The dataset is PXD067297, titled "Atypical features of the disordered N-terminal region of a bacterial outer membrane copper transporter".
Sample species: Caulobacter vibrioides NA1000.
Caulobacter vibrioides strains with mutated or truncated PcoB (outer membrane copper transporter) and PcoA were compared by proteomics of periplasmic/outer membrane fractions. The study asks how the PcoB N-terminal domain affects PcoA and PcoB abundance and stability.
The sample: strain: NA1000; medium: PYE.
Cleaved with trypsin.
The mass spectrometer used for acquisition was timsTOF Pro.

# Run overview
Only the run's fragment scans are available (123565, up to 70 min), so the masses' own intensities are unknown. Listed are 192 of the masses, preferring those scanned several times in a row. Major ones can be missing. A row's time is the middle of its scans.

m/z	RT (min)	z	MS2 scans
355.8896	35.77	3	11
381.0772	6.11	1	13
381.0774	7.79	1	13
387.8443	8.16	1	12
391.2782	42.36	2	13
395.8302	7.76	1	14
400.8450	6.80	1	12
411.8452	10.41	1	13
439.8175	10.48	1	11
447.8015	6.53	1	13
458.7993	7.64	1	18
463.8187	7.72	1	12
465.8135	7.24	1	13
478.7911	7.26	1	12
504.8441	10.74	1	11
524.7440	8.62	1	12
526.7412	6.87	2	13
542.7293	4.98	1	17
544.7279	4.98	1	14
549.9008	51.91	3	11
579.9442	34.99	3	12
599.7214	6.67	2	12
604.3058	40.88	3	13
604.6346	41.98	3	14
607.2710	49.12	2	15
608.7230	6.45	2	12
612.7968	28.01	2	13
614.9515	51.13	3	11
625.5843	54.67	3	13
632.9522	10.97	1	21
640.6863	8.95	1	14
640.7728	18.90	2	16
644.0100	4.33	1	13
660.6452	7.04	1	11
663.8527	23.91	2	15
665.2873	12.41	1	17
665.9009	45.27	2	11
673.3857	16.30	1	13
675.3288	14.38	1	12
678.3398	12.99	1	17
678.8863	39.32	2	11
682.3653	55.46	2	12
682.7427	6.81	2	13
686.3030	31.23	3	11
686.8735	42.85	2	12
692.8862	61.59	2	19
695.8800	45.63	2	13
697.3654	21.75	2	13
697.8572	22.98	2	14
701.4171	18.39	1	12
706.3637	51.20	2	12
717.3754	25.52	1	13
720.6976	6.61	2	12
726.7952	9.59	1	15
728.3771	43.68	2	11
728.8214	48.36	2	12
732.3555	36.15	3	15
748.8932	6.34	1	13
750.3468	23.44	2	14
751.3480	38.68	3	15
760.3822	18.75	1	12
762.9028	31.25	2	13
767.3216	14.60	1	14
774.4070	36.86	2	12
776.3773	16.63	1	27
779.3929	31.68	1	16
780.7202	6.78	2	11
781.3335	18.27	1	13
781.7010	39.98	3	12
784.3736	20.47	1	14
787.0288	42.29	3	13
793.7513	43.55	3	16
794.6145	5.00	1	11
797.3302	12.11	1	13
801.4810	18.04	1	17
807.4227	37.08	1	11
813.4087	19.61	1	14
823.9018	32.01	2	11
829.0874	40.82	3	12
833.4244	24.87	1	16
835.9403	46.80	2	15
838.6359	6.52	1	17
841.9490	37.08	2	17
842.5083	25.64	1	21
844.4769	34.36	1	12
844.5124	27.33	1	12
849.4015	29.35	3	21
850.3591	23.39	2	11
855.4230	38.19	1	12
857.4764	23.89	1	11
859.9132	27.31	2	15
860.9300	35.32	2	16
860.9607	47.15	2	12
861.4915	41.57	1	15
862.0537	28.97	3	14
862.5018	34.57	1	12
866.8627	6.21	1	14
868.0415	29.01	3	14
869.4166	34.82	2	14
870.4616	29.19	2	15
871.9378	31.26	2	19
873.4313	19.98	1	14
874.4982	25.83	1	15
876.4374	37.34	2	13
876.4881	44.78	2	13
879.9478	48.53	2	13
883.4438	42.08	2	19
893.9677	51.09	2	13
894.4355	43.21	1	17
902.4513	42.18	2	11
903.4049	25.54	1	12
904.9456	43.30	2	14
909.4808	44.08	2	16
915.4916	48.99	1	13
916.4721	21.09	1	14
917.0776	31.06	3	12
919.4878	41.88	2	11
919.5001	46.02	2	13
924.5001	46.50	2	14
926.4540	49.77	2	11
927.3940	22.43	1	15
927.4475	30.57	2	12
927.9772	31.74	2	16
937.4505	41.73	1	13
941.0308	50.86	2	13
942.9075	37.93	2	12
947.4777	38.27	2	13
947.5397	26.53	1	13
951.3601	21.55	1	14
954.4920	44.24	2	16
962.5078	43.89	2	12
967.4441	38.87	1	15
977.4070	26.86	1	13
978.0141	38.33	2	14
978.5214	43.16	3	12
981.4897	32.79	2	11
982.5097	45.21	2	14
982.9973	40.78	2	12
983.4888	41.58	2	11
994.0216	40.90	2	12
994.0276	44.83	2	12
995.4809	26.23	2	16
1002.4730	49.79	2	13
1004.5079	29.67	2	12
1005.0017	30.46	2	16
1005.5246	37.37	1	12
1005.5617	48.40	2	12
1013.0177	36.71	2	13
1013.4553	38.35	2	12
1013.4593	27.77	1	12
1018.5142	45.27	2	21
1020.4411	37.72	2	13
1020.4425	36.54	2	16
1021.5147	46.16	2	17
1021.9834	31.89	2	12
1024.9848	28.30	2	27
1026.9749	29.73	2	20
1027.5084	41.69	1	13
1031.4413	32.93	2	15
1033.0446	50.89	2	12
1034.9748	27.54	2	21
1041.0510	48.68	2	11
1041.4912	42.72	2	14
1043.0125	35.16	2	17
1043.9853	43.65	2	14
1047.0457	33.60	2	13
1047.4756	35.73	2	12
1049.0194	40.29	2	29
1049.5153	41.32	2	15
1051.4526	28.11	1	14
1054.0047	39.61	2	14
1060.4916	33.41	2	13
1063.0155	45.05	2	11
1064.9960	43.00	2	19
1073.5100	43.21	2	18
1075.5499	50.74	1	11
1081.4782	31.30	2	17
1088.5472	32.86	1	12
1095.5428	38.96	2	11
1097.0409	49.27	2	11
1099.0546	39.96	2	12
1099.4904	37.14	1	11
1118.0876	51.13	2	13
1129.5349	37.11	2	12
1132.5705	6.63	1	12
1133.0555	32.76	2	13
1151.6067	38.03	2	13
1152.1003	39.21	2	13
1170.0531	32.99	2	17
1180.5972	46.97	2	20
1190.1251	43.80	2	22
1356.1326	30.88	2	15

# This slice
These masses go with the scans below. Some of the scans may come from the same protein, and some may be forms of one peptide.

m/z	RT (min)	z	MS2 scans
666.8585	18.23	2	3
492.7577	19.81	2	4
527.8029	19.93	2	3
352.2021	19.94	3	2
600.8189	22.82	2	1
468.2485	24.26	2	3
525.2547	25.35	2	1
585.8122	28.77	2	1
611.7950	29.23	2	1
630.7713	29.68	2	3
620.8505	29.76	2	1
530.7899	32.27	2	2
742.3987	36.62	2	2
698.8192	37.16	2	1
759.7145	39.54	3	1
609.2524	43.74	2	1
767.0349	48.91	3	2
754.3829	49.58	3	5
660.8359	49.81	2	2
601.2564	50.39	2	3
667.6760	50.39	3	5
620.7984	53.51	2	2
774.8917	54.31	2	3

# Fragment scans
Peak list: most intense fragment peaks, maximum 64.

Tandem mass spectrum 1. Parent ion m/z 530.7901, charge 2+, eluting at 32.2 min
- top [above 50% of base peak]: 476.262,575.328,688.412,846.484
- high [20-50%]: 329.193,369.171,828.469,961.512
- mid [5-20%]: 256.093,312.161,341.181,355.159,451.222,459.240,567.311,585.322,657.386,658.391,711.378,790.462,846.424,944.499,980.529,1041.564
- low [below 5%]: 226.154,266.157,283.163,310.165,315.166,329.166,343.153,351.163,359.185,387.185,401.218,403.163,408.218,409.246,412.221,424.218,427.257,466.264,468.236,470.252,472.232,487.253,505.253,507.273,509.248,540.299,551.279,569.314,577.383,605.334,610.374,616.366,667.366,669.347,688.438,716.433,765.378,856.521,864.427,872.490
Rank 1: VDGTLVFPGR (99%)
Protein: dITP/XTP pyrophosphatase (CC_0146, Q9ABS4)
Peak annotations: 329.193 -> y(3), 476.262 -> y(4), 575.328 -> y(5), 688.412 -> y(6), 846.484 -> y(8), 961.512 -> y(9), 585.322 -> b(6), 459.240 -> y(4)-NH3, 828.469 -> y(8)-H2O, 355.159 -> b(4)-H2O, 567.311 -> b(6)-H2O, 387.185 -> internal DGTL, 401.218 -> internal VFPG

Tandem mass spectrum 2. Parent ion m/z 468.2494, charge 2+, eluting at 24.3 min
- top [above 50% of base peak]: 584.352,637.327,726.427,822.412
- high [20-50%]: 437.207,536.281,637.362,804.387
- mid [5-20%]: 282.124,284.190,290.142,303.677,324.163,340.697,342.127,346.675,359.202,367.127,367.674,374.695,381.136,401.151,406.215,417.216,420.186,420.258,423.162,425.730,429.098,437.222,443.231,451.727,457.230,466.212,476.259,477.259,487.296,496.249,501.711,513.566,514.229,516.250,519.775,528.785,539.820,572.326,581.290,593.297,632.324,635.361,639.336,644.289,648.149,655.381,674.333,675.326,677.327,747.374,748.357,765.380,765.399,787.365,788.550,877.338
Rank 1: IGQTVFDR (99%)
Protein: Glutamate dehydrogenase/leucine dehydrogenase (CCNA_02164, A0A0H3CBC2)
Peak annotations: 290.142 -> y(2), 437.207 -> y(3), 536.281 -> y(4), 637.327 -> y(5), 765.380 -> y(6), 822.412 -> y(7), 420.186 -> y(3)-NH3, 747.374 -> y(6)-H2O, 748.357 -> y(6)-NH3, 804.387 -> y(7)-H2O

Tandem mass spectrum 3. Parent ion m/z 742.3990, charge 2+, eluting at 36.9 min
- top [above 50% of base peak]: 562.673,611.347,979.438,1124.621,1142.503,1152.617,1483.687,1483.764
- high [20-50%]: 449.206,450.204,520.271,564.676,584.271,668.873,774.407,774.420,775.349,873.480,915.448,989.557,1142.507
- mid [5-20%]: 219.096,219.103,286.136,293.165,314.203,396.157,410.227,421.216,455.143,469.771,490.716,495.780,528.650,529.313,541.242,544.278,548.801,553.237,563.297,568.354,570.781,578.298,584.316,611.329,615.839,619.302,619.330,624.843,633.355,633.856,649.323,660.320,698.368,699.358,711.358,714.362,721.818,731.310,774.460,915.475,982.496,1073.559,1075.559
Rank 1: VAIQGVGHVGAYLAE (60%)
Protein: Glutamate dehydrogenase/leucine dehydrogenase (CCNA_02164, A0A0H3CBC2), if the peptide is right
Peak annotations: 219.096 -> y(2), 989.557 -> b(11), 1152.617 -> b(12), 633.355 -> b(13)++, 668.873 -> b(14)++, 421.216 -> y(8)-H2O++, 624.843 -> b(13)-NH3++, 1124.621 -> a(12), 633.856 -> b(13)++ iso1

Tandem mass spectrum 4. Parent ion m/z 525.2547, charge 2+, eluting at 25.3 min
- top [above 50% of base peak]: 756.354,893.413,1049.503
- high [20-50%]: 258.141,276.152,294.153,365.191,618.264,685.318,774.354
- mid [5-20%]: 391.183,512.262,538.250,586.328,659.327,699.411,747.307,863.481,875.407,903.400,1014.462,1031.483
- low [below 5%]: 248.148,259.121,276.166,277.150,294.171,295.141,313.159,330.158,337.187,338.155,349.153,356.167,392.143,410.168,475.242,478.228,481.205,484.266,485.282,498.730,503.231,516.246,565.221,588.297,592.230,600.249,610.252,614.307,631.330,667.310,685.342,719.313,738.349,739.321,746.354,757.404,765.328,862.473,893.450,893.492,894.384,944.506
Rank 1: GVHAFFDEK (99%)
Protein: Glutamate dehydrogenase/leucine dehydrogenase (CCNA_02164, A0A0H3CBC2)
Peak annotations: 276.152 -> y(2), 391.183 -> y(3), 538.250 -> y(4), 685.318 -> y(5), 756.354 -> y(6), 893.413 -> y(7), 294.153 -> b(3), 365.191 -> b(4), 512.262 -> b(5), 659.327 -> b(6), 774.354 -> b(7), 903.400 -> b(8), 258.141 -> y(2)-H2O, 667.310 -> y(5)-H2O, 738.349 -> y(6)-H2O, 739.321 -> y(6)-NH3, 875.407 -> y(7)-H2O, 484.266 -> a(5), 631.330 -> a(6), 516.246 -> parent-H2O++, 1049.503 -> parent, 295.141 -> internal FF, 392.143 -> internal FDE, 410.168 -> internal FFD, 481.205 -> internal AFFD

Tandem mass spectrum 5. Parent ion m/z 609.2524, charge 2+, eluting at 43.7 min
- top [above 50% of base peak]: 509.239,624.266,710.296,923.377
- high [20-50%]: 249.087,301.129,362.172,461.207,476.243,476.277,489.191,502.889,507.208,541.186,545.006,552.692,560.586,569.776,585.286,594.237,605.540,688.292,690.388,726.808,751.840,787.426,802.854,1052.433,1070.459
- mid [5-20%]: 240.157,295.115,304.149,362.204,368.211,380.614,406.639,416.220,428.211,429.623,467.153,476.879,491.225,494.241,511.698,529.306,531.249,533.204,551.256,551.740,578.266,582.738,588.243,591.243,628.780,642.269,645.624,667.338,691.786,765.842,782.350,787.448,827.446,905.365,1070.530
Rank 1: M[Oxidation]TLFDSPDFE (99%)
Protein: Glutamate dehydrogenase/leucine dehydrogenase (CCNA_02164, A0A0H3CBC2)
Peak annotations: 507.208 -> y(4), 594.237 -> y(5), 249.087 -> b(2), 362.172 -> b(3), 509.239 -> b(4), 624.266 -> b(5), 923.377 -> b(8), 489.191 -> y(4)-H2O, 491.225 -> b(4)-H2O, 905.365 -> b(8)-H2O, 1052.433 -> b(9)-H2O, 362.204 -> internal TLF

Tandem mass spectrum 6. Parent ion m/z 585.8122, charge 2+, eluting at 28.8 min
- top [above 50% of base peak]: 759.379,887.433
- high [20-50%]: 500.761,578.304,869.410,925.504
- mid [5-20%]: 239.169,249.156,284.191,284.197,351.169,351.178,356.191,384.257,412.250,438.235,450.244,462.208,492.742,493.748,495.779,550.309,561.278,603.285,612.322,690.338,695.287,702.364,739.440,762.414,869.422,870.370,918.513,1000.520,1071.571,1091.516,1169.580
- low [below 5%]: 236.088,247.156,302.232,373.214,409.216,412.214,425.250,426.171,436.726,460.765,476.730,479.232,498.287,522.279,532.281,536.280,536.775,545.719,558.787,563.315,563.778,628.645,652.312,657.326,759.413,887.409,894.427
Rank 1: VAIQGVGHVGAY (99%)
Protein: Glutamate dehydrogenase/leucine dehydrogenase (CCNA_02164, A0A0H3CBC2)
Peak annotations: 409.216 -> y(4), 603.285 -> y(6), 702.364 -> y(7), 759.379 -> y(8), 887.433 -> y(9), 1000.520 -> y(10), 500.761 -> y(10)++, 1071.571 -> y(11), 536.280 -> y(11)++, 284.197 -> b(3), 412.250 -> b(4), 762.414 -> b(8), 918.513 -> b(10), 384.257 -> a(4), 351.178 -> internal GVGH

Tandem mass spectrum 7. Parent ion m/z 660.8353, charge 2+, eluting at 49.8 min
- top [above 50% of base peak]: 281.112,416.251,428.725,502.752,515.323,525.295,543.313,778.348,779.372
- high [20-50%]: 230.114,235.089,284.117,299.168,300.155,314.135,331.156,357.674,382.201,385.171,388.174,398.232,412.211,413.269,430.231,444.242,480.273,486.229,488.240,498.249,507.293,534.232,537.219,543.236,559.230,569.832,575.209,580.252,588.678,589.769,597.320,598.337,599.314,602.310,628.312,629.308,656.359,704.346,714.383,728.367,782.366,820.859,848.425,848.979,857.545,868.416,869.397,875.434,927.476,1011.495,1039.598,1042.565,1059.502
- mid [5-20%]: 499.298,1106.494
Rank 1: TGATIVPTDAIFD (99%)
Protein: Glutamate dehydrogenase/leucine dehydrogenase (CCNA_02164, A0A0H3CBC2)
Peak annotations: 281.112 -> y(2), 580.252 -> y(5), 778.348 -> y(7), 230.114 -> b(3), 331.156 -> b(4), 444.242 -> b(5), 543.313 -> b(6), 927.476 -> b(10), 525.295 -> b(6)-H2O, 416.251 -> a(5), 300.155 -> internal DAI, 314.135 -> internal PTD, 385.171 -> internal PTDA

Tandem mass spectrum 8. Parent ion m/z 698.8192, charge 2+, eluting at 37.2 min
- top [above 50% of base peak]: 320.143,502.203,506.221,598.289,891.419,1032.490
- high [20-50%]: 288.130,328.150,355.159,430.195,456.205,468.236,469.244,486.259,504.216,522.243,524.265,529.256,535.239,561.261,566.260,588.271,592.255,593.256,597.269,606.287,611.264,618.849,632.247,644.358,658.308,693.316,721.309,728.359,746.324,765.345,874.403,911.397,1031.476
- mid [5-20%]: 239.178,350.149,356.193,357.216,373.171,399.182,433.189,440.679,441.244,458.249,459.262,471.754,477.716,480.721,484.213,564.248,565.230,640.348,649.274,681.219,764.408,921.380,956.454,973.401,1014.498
Rank 1: AVDSLGGQYWTAE (75%)
Protein: Glutamate dehydrogenase/leucine dehydrogenase (CCNA_02164, A0A0H3CBC2), if the peptide is right
Peak annotations: 320.143 -> y(3), 506.221 -> y(4), 911.397 -> y(8), 373.171 -> b(4), 486.259 -> b(5), 728.359 -> b(8), 891.419 -> b(9), 355.159 -> b(4)-H2O, 874.403 -> b(9)-NH3, 356.193 -> internal LGGQ

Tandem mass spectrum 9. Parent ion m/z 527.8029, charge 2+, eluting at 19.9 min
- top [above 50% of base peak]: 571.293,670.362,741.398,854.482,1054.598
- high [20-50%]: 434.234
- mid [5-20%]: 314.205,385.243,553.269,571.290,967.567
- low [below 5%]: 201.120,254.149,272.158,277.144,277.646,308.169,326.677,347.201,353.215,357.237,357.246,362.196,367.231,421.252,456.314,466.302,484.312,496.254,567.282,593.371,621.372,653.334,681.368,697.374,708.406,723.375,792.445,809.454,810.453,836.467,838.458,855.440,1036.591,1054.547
Rank 1: SIIAVHSTAR (99%)
Protein: Glutamate dehydrogenase/leucine dehydrogenase (CCNA_02164, A0A0H3CBC2)
Peak annotations: 347.201 -> y(3), 434.234 -> y(4), 571.293 -> y(5), 670.362 -> y(6), 741.398 -> y(7), 854.482 -> y(8), 967.567 -> y(9), 201.120 -> b(2), 314.205 -> b(3), 385.243 -> b(4), 484.312 -> b(5), 621.372 -> b(6), 708.406 -> b(7), 809.454 -> b(8), 277.144 -> y(5)-H2O++, 653.334 -> y(6)-NH3, 326.677 -> y(6)-H2O++, 362.196 -> y(7)-H2O++, 836.467 -> y(8)-H2O, 367.231 -> b(4)-H2O, 466.302 -> b(5)-H2O, 357.246 -> a(4), 456.314 -> a(5), 593.371 -> a(6), 1054.598 -> parent, 308.169 -> internal AVH, 421.252 -> internal IAVH

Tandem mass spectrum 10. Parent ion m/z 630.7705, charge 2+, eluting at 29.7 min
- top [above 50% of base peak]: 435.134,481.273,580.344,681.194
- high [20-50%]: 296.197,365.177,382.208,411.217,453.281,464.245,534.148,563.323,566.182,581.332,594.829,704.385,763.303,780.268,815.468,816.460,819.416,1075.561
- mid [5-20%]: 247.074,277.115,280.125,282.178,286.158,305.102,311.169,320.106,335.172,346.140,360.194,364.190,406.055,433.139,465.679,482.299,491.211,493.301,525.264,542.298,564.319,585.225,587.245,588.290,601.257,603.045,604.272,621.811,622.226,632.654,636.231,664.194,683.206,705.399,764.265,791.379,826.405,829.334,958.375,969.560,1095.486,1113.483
Rank 1: no confident match

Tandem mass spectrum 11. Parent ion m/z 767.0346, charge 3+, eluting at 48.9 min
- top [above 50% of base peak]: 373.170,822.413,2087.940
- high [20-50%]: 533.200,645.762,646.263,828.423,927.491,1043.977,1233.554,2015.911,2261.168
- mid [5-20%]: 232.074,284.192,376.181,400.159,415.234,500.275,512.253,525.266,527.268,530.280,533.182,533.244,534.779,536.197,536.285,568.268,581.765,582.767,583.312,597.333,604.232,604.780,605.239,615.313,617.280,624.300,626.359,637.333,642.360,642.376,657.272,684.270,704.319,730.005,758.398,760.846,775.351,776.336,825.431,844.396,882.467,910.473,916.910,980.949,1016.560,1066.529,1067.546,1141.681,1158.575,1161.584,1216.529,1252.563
Rank 1: VIAGGANNQLADAMIGQTVFDR and a potassium ion in place of a proton (+37.956 Da), position not fixed by the fragments (40%)
Protein: Glutamate dehydrogenase/leucine dehydrogenase (CCNA_02164, A0A0H3CBC2), if the peptide is right
Peak annotations: 536.285 -> y(4), 637.333 -> y(5), 822.413 -> y(7), 1066.529 -> y(9), 2015.911 -> y(19), 1043.977 -> y(20)++, 284.192 -> b(3), 583.312 -> b(7), 825.431 -> b(9), 1233.554 -> b(13), 525.266 -> y(9)-NH3++, 1216.529 -> b(13)-NH3

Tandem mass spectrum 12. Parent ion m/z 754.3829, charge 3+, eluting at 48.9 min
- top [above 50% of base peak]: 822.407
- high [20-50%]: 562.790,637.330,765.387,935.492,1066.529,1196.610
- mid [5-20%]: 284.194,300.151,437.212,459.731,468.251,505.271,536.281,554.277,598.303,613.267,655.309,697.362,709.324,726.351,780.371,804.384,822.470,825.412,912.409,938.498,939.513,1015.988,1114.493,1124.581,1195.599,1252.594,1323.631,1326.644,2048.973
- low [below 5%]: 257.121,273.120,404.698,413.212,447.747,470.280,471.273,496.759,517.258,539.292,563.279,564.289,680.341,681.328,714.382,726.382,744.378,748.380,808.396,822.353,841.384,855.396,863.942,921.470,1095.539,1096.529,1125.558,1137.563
Against scan 2, the neutral mass is about 1325.64 Da heavier. Shared peaks include scan 2's y(3), y(4), y(5), y(6) and y(7).
Rank 1: VIAGGANNQLADAMIGQTVFDR (99%)
Protein: Glutamate dehydrogenase/leucine dehydrogenase (CCNA_02164, A0A0H3CBC2)
Peak annotations: 437.212 -> y(3), 536.281 -> y(4), 637.330 -> y(5), 765.387 -> y(6), 822.407 -> y(7), 935.492 -> y(8), 468.251 -> y(8)++, 1066.529 -> y(9), 1137.563 -> y(10), 1252.594 -> y(11), 1323.631 -> y(12), 2048.973 -> y(20), 284.194 -> b(3), 697.362 -> b(8), 825.412 -> b(9), 938.498 -> b(10), 1195.599 -> b(13), 1326.644 -> b(14), 273.120 -> y(2)-NH3, 459.731 -> y(8)-NH3++, 1015.988 -> y(20)-H2O++, 680.341 -> b(8)-NH3, 808.396 -> b(9)-NH3, 921.470 -> b(10)-NH3, 748.380 -> parent-H2O+++

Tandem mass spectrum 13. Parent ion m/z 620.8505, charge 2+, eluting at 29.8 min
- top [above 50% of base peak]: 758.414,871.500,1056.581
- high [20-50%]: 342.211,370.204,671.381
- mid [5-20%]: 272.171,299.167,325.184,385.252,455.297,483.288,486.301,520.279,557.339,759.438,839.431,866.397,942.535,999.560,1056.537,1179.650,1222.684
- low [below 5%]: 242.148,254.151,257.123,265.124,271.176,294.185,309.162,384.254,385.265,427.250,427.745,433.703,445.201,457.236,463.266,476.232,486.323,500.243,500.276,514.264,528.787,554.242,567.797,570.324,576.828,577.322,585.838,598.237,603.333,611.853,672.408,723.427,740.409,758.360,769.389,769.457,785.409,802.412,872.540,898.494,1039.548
Rank 1: ALGGAISNATLPR (99%)
Protein: Glutamate dehydrogenase/leucine dehydrogenase (CCNA_02164, A0A0H3CBC2)
Peak annotations: 272.171 -> y(2), 385.252 -> y(3), 486.301 -> y(4), 557.339 -> y(5), 671.381 -> y(6), 758.414 -> y(7), 871.500 -> y(8), 942.535 -> y(9), 999.560 -> y(10), 500.276 -> y(10)++, 1056.581 -> y(11), 528.787 -> y(11)++, 242.148 -> b(3), 299.167 -> b(4), 370.204 -> b(5), 483.288 -> b(6), 570.324 -> b(7), 740.409 -> y(7)-H2O, 427.250 -> y(8)-H2O++, 427.745 -> y(8)-NH3++, 463.266 -> y(9)-NH3++, 1039.548 -> y(11)-NH3, 520.279 -> y(11)-NH3++, 576.828 -> y(12)-NH3++, 839.431 -> b(10)-NH3, 271.176 -> a(4), 342.211 -> a(5), 455.297 -> a(6), 611.853 -> parent-H2O++

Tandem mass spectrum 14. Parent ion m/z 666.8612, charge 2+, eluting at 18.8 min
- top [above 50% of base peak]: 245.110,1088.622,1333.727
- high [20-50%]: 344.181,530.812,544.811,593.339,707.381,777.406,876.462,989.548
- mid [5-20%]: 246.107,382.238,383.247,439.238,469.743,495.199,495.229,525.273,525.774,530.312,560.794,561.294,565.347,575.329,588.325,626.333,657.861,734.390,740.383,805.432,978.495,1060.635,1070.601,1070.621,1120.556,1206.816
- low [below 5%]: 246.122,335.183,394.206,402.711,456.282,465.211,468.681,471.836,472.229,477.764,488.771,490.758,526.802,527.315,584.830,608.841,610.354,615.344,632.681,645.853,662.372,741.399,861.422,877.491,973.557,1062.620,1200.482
Rank 1: LVAATHNPGKVPE (99%)
Protein: dITP/XTP pyrophosphatase (CC_0146, Q9ABS4)
Peak annotations: 245.110 -> y(2), 344.181 -> y(3), 740.383 -> y(7), 439.238 -> y(8)++, 978.495 -> y(9), 525.273 -> y(10)++, 1120.556 -> y(11), 560.794 -> y(11)++, 456.282 -> b(5), 593.339 -> b(6), 707.381 -> b(7), 989.548 -> b(10), 1088.622 -> b(11), 544.811 -> b(11)++, 575.329 -> b(6)-H2O, 394.206 -> b(8)-NH3++, 1070.601 -> b(11)-H2O, 584.830 -> b(12)-NH3++, 565.347 -> a(6), 657.861 -> parent-H2O++, 525.774 -> y(10)++ iso1

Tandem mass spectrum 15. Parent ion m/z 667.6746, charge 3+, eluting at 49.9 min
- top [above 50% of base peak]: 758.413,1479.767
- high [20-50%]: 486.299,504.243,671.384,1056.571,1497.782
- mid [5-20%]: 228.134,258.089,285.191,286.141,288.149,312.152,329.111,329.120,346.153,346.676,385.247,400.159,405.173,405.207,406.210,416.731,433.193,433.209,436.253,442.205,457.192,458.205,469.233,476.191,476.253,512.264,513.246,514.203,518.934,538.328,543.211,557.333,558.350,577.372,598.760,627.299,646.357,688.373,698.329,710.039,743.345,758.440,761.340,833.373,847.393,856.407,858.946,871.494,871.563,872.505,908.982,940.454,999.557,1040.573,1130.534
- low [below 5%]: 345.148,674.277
Against scan 13, this peptide measures about 760.32 Da heavier. The peaks in common include scan 13's y(4), y(5), y(6), y(7), y(8), y(10) and y(11). Shifted by that mass: scan 13's b(5) to 1130.534 (b(12) here).
Rank 1: ADVFAPC[Carbamidomethyl]ALGGAISNATLPR (99%)
Protein: Glutamate dehydrogenase/leucine dehydrogenase (CCNA_02164, A0A0H3CBC2)
Peak annotations: 486.299 -> y(4), 557.333 -> y(5), 671.384 -> y(6), 758.413 -> y(7), 871.494 -> y(8), 436.253 -> y(8)++, 999.557 -> y(10), 1056.571 -> y(11), 1497.782 -> y(15), 286.141 -> b(3), 433.209 -> b(4), 504.243 -> b(5), 761.340 -> b(7), 1130.534 -> b(12), 1479.767 -> y(15)-H2O, 476.253 -> a(5), 228.134 -> internal LGG, 258.089 -> internal PC[Carbamidomethyl], 872.505 -> y(8) iso1

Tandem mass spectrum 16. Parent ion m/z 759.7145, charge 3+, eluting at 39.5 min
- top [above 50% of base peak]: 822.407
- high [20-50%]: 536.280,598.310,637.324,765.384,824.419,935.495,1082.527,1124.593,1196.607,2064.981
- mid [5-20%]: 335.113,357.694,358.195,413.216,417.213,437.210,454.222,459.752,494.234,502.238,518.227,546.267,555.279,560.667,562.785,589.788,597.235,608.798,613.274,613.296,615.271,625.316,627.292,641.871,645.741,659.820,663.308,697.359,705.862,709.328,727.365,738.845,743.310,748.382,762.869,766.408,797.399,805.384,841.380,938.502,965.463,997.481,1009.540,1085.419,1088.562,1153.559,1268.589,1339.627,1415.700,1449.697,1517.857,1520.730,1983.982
Compared with scan 12, this peptide measures about 15.99 Da heavier. Shared peaks include that scan's b(8), b(10), y(3), y(4), y(5), y(6), y(7) and y(8). Moved by the same mass: scan 12's y(9) to 1082.527, y(10) to 1153.559, y(11) to 1268.589, y(12) to 1339.627, y(20) to 2064.981.
Rank 1: VIAGGANNQLADAM[Oxidation]IGQTVFDR (99%)
Protein: Glutamate dehydrogenase/leucine dehydrogenase (CCNA_02164, A0A0H3CBC2)
Peak annotations: 437.210 -> y(3), 536.280 -> y(4), 637.324 -> y(5), 765.384 -> y(6), 822.407 -> y(7), 935.495 -> y(8), 1082.527 -> y(9), 1153.559 -> y(10), 1268.589 -> y(11), 1339.627 -> y(12), 997.481 -> y(19)++, 2064.981 -> y(20), 697.359 -> b(8), 938.502 -> b(10), 1009.540 -> b(11), 805.384 -> y(7)-NH3

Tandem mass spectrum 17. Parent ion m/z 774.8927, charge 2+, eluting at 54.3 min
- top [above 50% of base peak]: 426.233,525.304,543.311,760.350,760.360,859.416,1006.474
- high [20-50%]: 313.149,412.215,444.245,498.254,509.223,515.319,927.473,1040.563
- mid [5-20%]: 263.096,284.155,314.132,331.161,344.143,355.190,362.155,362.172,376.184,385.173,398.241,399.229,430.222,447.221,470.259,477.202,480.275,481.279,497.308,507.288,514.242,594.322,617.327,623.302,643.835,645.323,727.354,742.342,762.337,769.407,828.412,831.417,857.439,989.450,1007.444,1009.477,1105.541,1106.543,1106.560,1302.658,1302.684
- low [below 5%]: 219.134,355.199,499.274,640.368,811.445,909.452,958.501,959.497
Against scan 7, the neutral mass is about 228.11 Da heavier. Shared peaks include scan 7's b(4), b(5), b(6) and b(10). Moved by the same mass: scan 7's y(2) to 509.223 (y(4) here), y(7) to 1006.474 (y(9) here).
Rank 1: TGATIVPTDAIFDVE (99%)
Protein: Glutamate dehydrogenase/leucine dehydrogenase (CCNA_02164, A0A0H3CBC2)
Peak annotations: 362.155 -> y(3), 509.223 -> y(4), 1006.474 -> y(9), 1105.541 -> y(10), 331.161 -> b(4), 444.245 -> b(5), 543.311 -> b(6), 640.368 -> b(7), 927.473 -> b(10), 1040.563 -> b(11), 1302.658 -> b(13), 344.143 -> y(3)-H2O, 313.149 -> b(4)-H2O, 426.233 -> b(5)-H2O, 525.304 -> b(6)-H2O, 515.319 -> a(6), 314.132 -> internal PTD, 362.172 -> internal FDV, 376.184 -> internal IFD, 385.173 -> internal PTDA, 447.221 -> internal DAIF, 498.254 -> internal PTDAI, 645.323 -> internal PTDAIF, 1106.543 -> y(10) iso1

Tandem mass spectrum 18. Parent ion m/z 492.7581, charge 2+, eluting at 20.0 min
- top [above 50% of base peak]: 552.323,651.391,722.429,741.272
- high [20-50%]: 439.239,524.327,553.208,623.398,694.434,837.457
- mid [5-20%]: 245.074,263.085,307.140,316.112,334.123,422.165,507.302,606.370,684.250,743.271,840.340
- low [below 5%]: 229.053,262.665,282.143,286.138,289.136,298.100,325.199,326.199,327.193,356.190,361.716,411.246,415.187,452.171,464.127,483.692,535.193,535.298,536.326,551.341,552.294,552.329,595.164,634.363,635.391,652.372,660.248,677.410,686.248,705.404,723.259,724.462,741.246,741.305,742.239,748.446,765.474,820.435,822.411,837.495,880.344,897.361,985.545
Rank 1: RPANLVADE (99%)
Protein: Glutamate dehydrogenase/leucine dehydrogenase (CCNA_02164, A0A0H3CBC2)
Peak annotations: 263.085 -> y(2), 334.123 -> y(3), 325.199 -> b(3), 439.239 -> b(4), 552.323 -> b(5), 651.391 -> b(6), 326.199 -> b(6)++, 722.429 -> b(7), 361.716 -> b(7)++, 837.457 -> b(8), 245.074 -> y(2)-H2O, 316.112 -> y(3)-H2O, 535.298 -> b(5)-NH3, 634.363 -> b(6)-NH3, 705.404 -> b(7)-NH3, 820.435 -> b(8)-NH3, 411.246 -> a(4), 524.327 -> a(5), 623.398 -> a(6), 694.434 -> a(7), 286.138 -> internal VAD

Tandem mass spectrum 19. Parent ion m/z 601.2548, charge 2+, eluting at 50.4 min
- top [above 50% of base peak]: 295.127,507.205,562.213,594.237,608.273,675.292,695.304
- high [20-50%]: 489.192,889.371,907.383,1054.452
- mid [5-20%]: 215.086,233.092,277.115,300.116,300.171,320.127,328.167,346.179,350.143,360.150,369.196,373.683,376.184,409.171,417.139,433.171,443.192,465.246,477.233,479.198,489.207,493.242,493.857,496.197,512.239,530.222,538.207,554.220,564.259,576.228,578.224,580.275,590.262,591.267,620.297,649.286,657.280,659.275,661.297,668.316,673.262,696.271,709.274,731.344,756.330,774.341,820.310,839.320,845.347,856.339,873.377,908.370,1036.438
Against scan 5, this peptide measures about 16.00 Da lighter. Shared peaks include that scan's y(4) and y(5). Shifted by that mass: scan 5's b(2) to 233.092, b(3) to 346.179, b(4) to 493.242, b(5) to 608.273, b(8) to 907.383.
Rank 1: MTLFDSPDFE (99%)
Protein: Glutamate dehydrogenase/leucine dehydrogenase (CCNA_02164, A0A0H3CBC2)
Peak annotations: 295.127 -> y(2), 507.205 -> y(4), 594.237 -> y(5), 856.339 -> y(7), 233.092 -> b(2), 346.179 -> b(3), 493.242 -> b(4), 608.273 -> b(5), 695.304 -> b(6), 907.383 -> b(8), 1054.452 -> b(9), 277.115 -> y(2)-H2O, 489.192 -> y(4)-H2O, 576.228 -> y(5)-H2O, 215.086 -> b(2)-H2O, 328.167 -> b(3)-H2O, 590.262 -> b(5)-H2O, 774.341 -> b(7)-H2O, 889.371 -> b(8)-H2O, 1036.438 -> b(9)-H2O, 580.275 -> a(5), 300.116 -> internal DSP, 376.184 -> internal LFD, 477.233 -> internal TLFD

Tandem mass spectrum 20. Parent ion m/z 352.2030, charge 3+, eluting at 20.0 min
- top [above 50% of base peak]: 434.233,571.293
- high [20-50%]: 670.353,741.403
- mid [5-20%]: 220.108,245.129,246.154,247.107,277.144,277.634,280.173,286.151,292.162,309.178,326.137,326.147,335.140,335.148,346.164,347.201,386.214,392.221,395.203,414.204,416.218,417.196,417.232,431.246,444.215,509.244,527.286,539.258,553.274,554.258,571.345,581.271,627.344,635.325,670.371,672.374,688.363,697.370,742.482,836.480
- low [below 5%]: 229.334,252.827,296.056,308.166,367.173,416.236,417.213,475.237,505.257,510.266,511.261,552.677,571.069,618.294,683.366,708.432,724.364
Same neutral mass as scan 9, at another charge and at about the same time. Shared peaks include that scan's y(3), y(4), y(5), y(6) and y(7).
Rank 1: SIIAVHSTAR (99%)
Protein: Glutamate dehydrogenase/leucine dehydrogenase (CCNA_02164, A0A0H3CBC2)
Peak annotations: 246.154 -> y(2), 347.201 -> y(3), 434.233 -> y(4), 571.293 -> y(5), 286.151 -> y(5)++, 670.371 -> y(6), 741.403 -> y(7), 416.218 -> y(4)-H2O, 417.213 -> y(4)-NH3, 553.274 -> y(5)-H2O, 554.258 -> y(5)-NH3, 277.144 -> y(5)-H2O++, 277.634 -> y(5)-NH3++, 724.364 -> y(7)-NH3, 836.480 -> y(8)-H2O, 326.147 -> internal HST, 395.203 -> internal AVHS

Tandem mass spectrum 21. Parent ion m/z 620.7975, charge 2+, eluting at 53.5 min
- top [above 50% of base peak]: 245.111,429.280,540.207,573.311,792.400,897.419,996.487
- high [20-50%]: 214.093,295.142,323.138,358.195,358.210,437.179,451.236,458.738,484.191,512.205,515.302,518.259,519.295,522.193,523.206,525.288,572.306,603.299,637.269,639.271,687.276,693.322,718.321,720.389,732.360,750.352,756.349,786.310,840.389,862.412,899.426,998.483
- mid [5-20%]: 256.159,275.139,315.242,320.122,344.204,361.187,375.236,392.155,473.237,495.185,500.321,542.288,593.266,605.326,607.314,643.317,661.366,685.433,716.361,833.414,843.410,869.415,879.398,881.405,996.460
Rank 1: GFGYDPIFVPE (99%)
Protein: dITP/XTP pyrophosphatase (CC_0146, Q9ABS4)
Peak annotations: 245.111 -> y(2), 540.207 -> b(5), 637.269 -> b(6), 750.352 -> b(7), 897.419 -> b(8), 996.487 -> b(9), 473.237 -> y(4)-H2O, 522.193 -> b(5)-H2O, 879.398 -> b(8)-H2O

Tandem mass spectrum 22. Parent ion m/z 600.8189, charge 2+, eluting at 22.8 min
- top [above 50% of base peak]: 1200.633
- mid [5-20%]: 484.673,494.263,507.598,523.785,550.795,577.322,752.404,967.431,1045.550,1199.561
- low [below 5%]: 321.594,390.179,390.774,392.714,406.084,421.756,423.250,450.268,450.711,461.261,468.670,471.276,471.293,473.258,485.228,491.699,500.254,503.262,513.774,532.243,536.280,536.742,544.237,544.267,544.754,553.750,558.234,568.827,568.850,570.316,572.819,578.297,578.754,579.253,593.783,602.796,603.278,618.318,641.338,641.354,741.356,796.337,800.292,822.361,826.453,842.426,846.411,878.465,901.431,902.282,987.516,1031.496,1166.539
Rank 1: unknown

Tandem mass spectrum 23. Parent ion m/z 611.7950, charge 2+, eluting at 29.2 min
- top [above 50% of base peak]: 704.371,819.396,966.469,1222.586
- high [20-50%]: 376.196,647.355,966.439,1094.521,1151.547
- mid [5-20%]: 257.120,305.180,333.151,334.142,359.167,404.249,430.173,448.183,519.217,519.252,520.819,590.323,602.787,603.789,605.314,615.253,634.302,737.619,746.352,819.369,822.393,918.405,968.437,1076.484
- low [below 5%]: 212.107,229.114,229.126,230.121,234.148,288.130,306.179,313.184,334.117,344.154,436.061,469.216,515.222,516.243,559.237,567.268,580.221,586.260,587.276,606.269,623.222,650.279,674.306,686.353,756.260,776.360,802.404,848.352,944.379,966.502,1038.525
Rank 1: AGGAFDGGWVASK (99%)
Protein: Glutamate dehydrogenase/leucine dehydrogenase (CCNA_02164, A0A0H3CBC2)
Peak annotations: 234.148 -> y(2), 305.180 -> y(3), 404.249 -> y(4), 590.323 -> y(5), 647.355 -> y(6), 704.371 -> y(7), 819.396 -> y(8), 966.469 -> y(9), 519.252 -> y(10)++, 1094.521 -> y(11), 1151.547 -> y(12), 257.120 -> b(4), 519.217 -> b(6), 918.405 -> b(10), 1076.484 -> b(12), 686.353 -> y(7)-H2O, 567.268 -> y(12)-H2O++, 615.253 -> b(8)-H2O, 602.787 -> parent-H2O++, 1222.586 -> parent

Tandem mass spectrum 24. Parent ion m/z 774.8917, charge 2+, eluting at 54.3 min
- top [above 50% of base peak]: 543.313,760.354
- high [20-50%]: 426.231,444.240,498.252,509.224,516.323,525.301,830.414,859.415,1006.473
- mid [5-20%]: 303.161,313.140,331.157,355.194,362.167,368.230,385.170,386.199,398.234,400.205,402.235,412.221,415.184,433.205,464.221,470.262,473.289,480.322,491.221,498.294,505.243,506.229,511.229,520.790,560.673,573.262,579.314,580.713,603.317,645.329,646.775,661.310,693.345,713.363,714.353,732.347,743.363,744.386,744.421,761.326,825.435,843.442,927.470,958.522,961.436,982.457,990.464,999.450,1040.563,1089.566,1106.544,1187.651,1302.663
Same precursor as scan 17 and at about the same time. Recurring here: that scan's b(4), b(5), b(6), b(10), b(11), b(13), y(4) and y(9).
Rank 1: TGATIVPTDAIFDVE (99%)
Protein: Glutamate dehydrogenase/leucine dehydrogenase (CCNA_02164, A0A0H3CBC2)
Peak annotations: 509.224 -> y(4), 693.345 -> y(6), 1006.473 -> y(9), 331.157 -> b(4), 444.240 -> b(5), 543.313 -> b(6), 927.470 -> b(10), 1040.563 -> b(11), 1187.651 -> b(12), 1302.663 -> b(13), 491.221 -> y(4)-H2O, 426.231 -> b(5)-H2O, 525.301 -> b(6)-H2O, 385.170 -> internal PTDA, 498.252 -> internal PTDAI, 645.329 -> internal PTDAIF

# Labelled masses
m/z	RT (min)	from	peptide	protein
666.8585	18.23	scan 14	LVAATHNPGKVPE	CC_0146
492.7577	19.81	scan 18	RPANLVADE	Glutamate dehydrogenase/leucine dehydrogenase (A0A0H3CBC2)
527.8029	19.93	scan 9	SIIAVHSTAR	Glutamate dehydrogenase/leucine dehydrogenase (A0A0H3CBC2)
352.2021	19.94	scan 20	SIIAVHSTAR	Glutamate dehydrogenase/leucine dehydrogenase (A0A0H3CBC2)
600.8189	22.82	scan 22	unlabelled	-
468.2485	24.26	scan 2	IGQTVFDR	Glutamate dehydrogenase/leucine dehydrogenase (A0A0H3CBC2)
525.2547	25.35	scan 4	GVHAFFDEK	Glutamate dehydrogenase/leucine dehydrogenase (A0A0H3CBC2)
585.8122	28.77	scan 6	VAIQGVGHVGAY	Glutamate dehydrogenase/leucine dehydrogenase (A0A0H3CBC2)
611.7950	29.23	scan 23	AGGAFDGGWVASK	Glutamate dehydrogenase/leucine dehydrogenase (A0A0H3CBC2)
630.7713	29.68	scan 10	unlabelled	-
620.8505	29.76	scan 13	ALGGAISNATLPR	Glutamate dehydrogenase/leucine dehydrogenase (A0A0H3CBC2)
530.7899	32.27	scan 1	VDGTLVFPGR	CC_0146
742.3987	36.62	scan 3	VAIQGVGHVGAYLAE (uncertain)	Glutamate dehydrogenase/leucine dehydrogenase (A0A0H3CBC2), if the peptide is right
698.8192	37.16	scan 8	AVDSLGGQYWTAE (uncertain)	Glutamate dehydrogenase/leucine dehydrogenase (A0A0H3CBC2), if the peptide is right
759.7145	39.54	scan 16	VIAGGANNQLADAM[Oxidation]IGQTVFDR	Glutamate dehydrogenase/leucine dehydrogenase (A0A0H3CBC2)
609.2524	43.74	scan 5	M[Oxidation]TLFDSPDFE	Glutamate dehydrogenase/leucine dehydrogenase (A0A0H3CBC2)
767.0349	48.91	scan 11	VIAGGANNQLADAMIGQTVFDR and a potassium ion in place of a proton (+37.956 Da), position not fixed by the fragments (only a guess)	Glutamate dehydrogenase/leucine dehydrogenase (A0A0H3CBC2), if the peptide is right
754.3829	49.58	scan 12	VIAGGANNQLADAMIGQTVFDR	Glutamate dehydrogenase/leucine dehydrogenase (A0A0H3CBC2)
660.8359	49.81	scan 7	TGATIVPTDAIFD	Glutamate dehydrogenase/leucine dehydrogenase (A0A0H3CBC2)
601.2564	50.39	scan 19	MTLFDSPDFE	Glutamate dehydrogenase/leucine dehydrogenase (A0A0H3CBC2)
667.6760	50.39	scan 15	ADVFAPC[Carbamidomethyl]ALGGAISNATLPR	Glutamate dehydrogenase/leucine dehydrogenase (A0A0H3CBC2)
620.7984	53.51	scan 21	GFGYDPIFVPE	CC_0146
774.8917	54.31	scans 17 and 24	TGATIVPTDAIFDVE	Glutamate dehydrogenase/leucine dehydrogenase (A0A0H3CBC2)

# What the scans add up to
- Scans 1, 14 and 21: 3 peptides of dITP/XTP pyrophosphatase (CC_0146, Q9ABS4). These scans cover residues 5-17, 138-147 and 151-161 of its 194 residues.
- Scans 2, 4, 5, 6, 7, 9, 12, 13, 15, 16, 17, 18, 19, 20, 23 and 24: 12 peptides of Glutamate dehydrogenase/leucine dehydrogenase (CCNA_02164, A0A0H3CBC2). These scans cover residues 1-10, 14-22, 27-36, 175-186, 215-249, 254-275, 302-314 and 334-342 of its 353 residues. Scans 3, 8 and 11 may belong here too.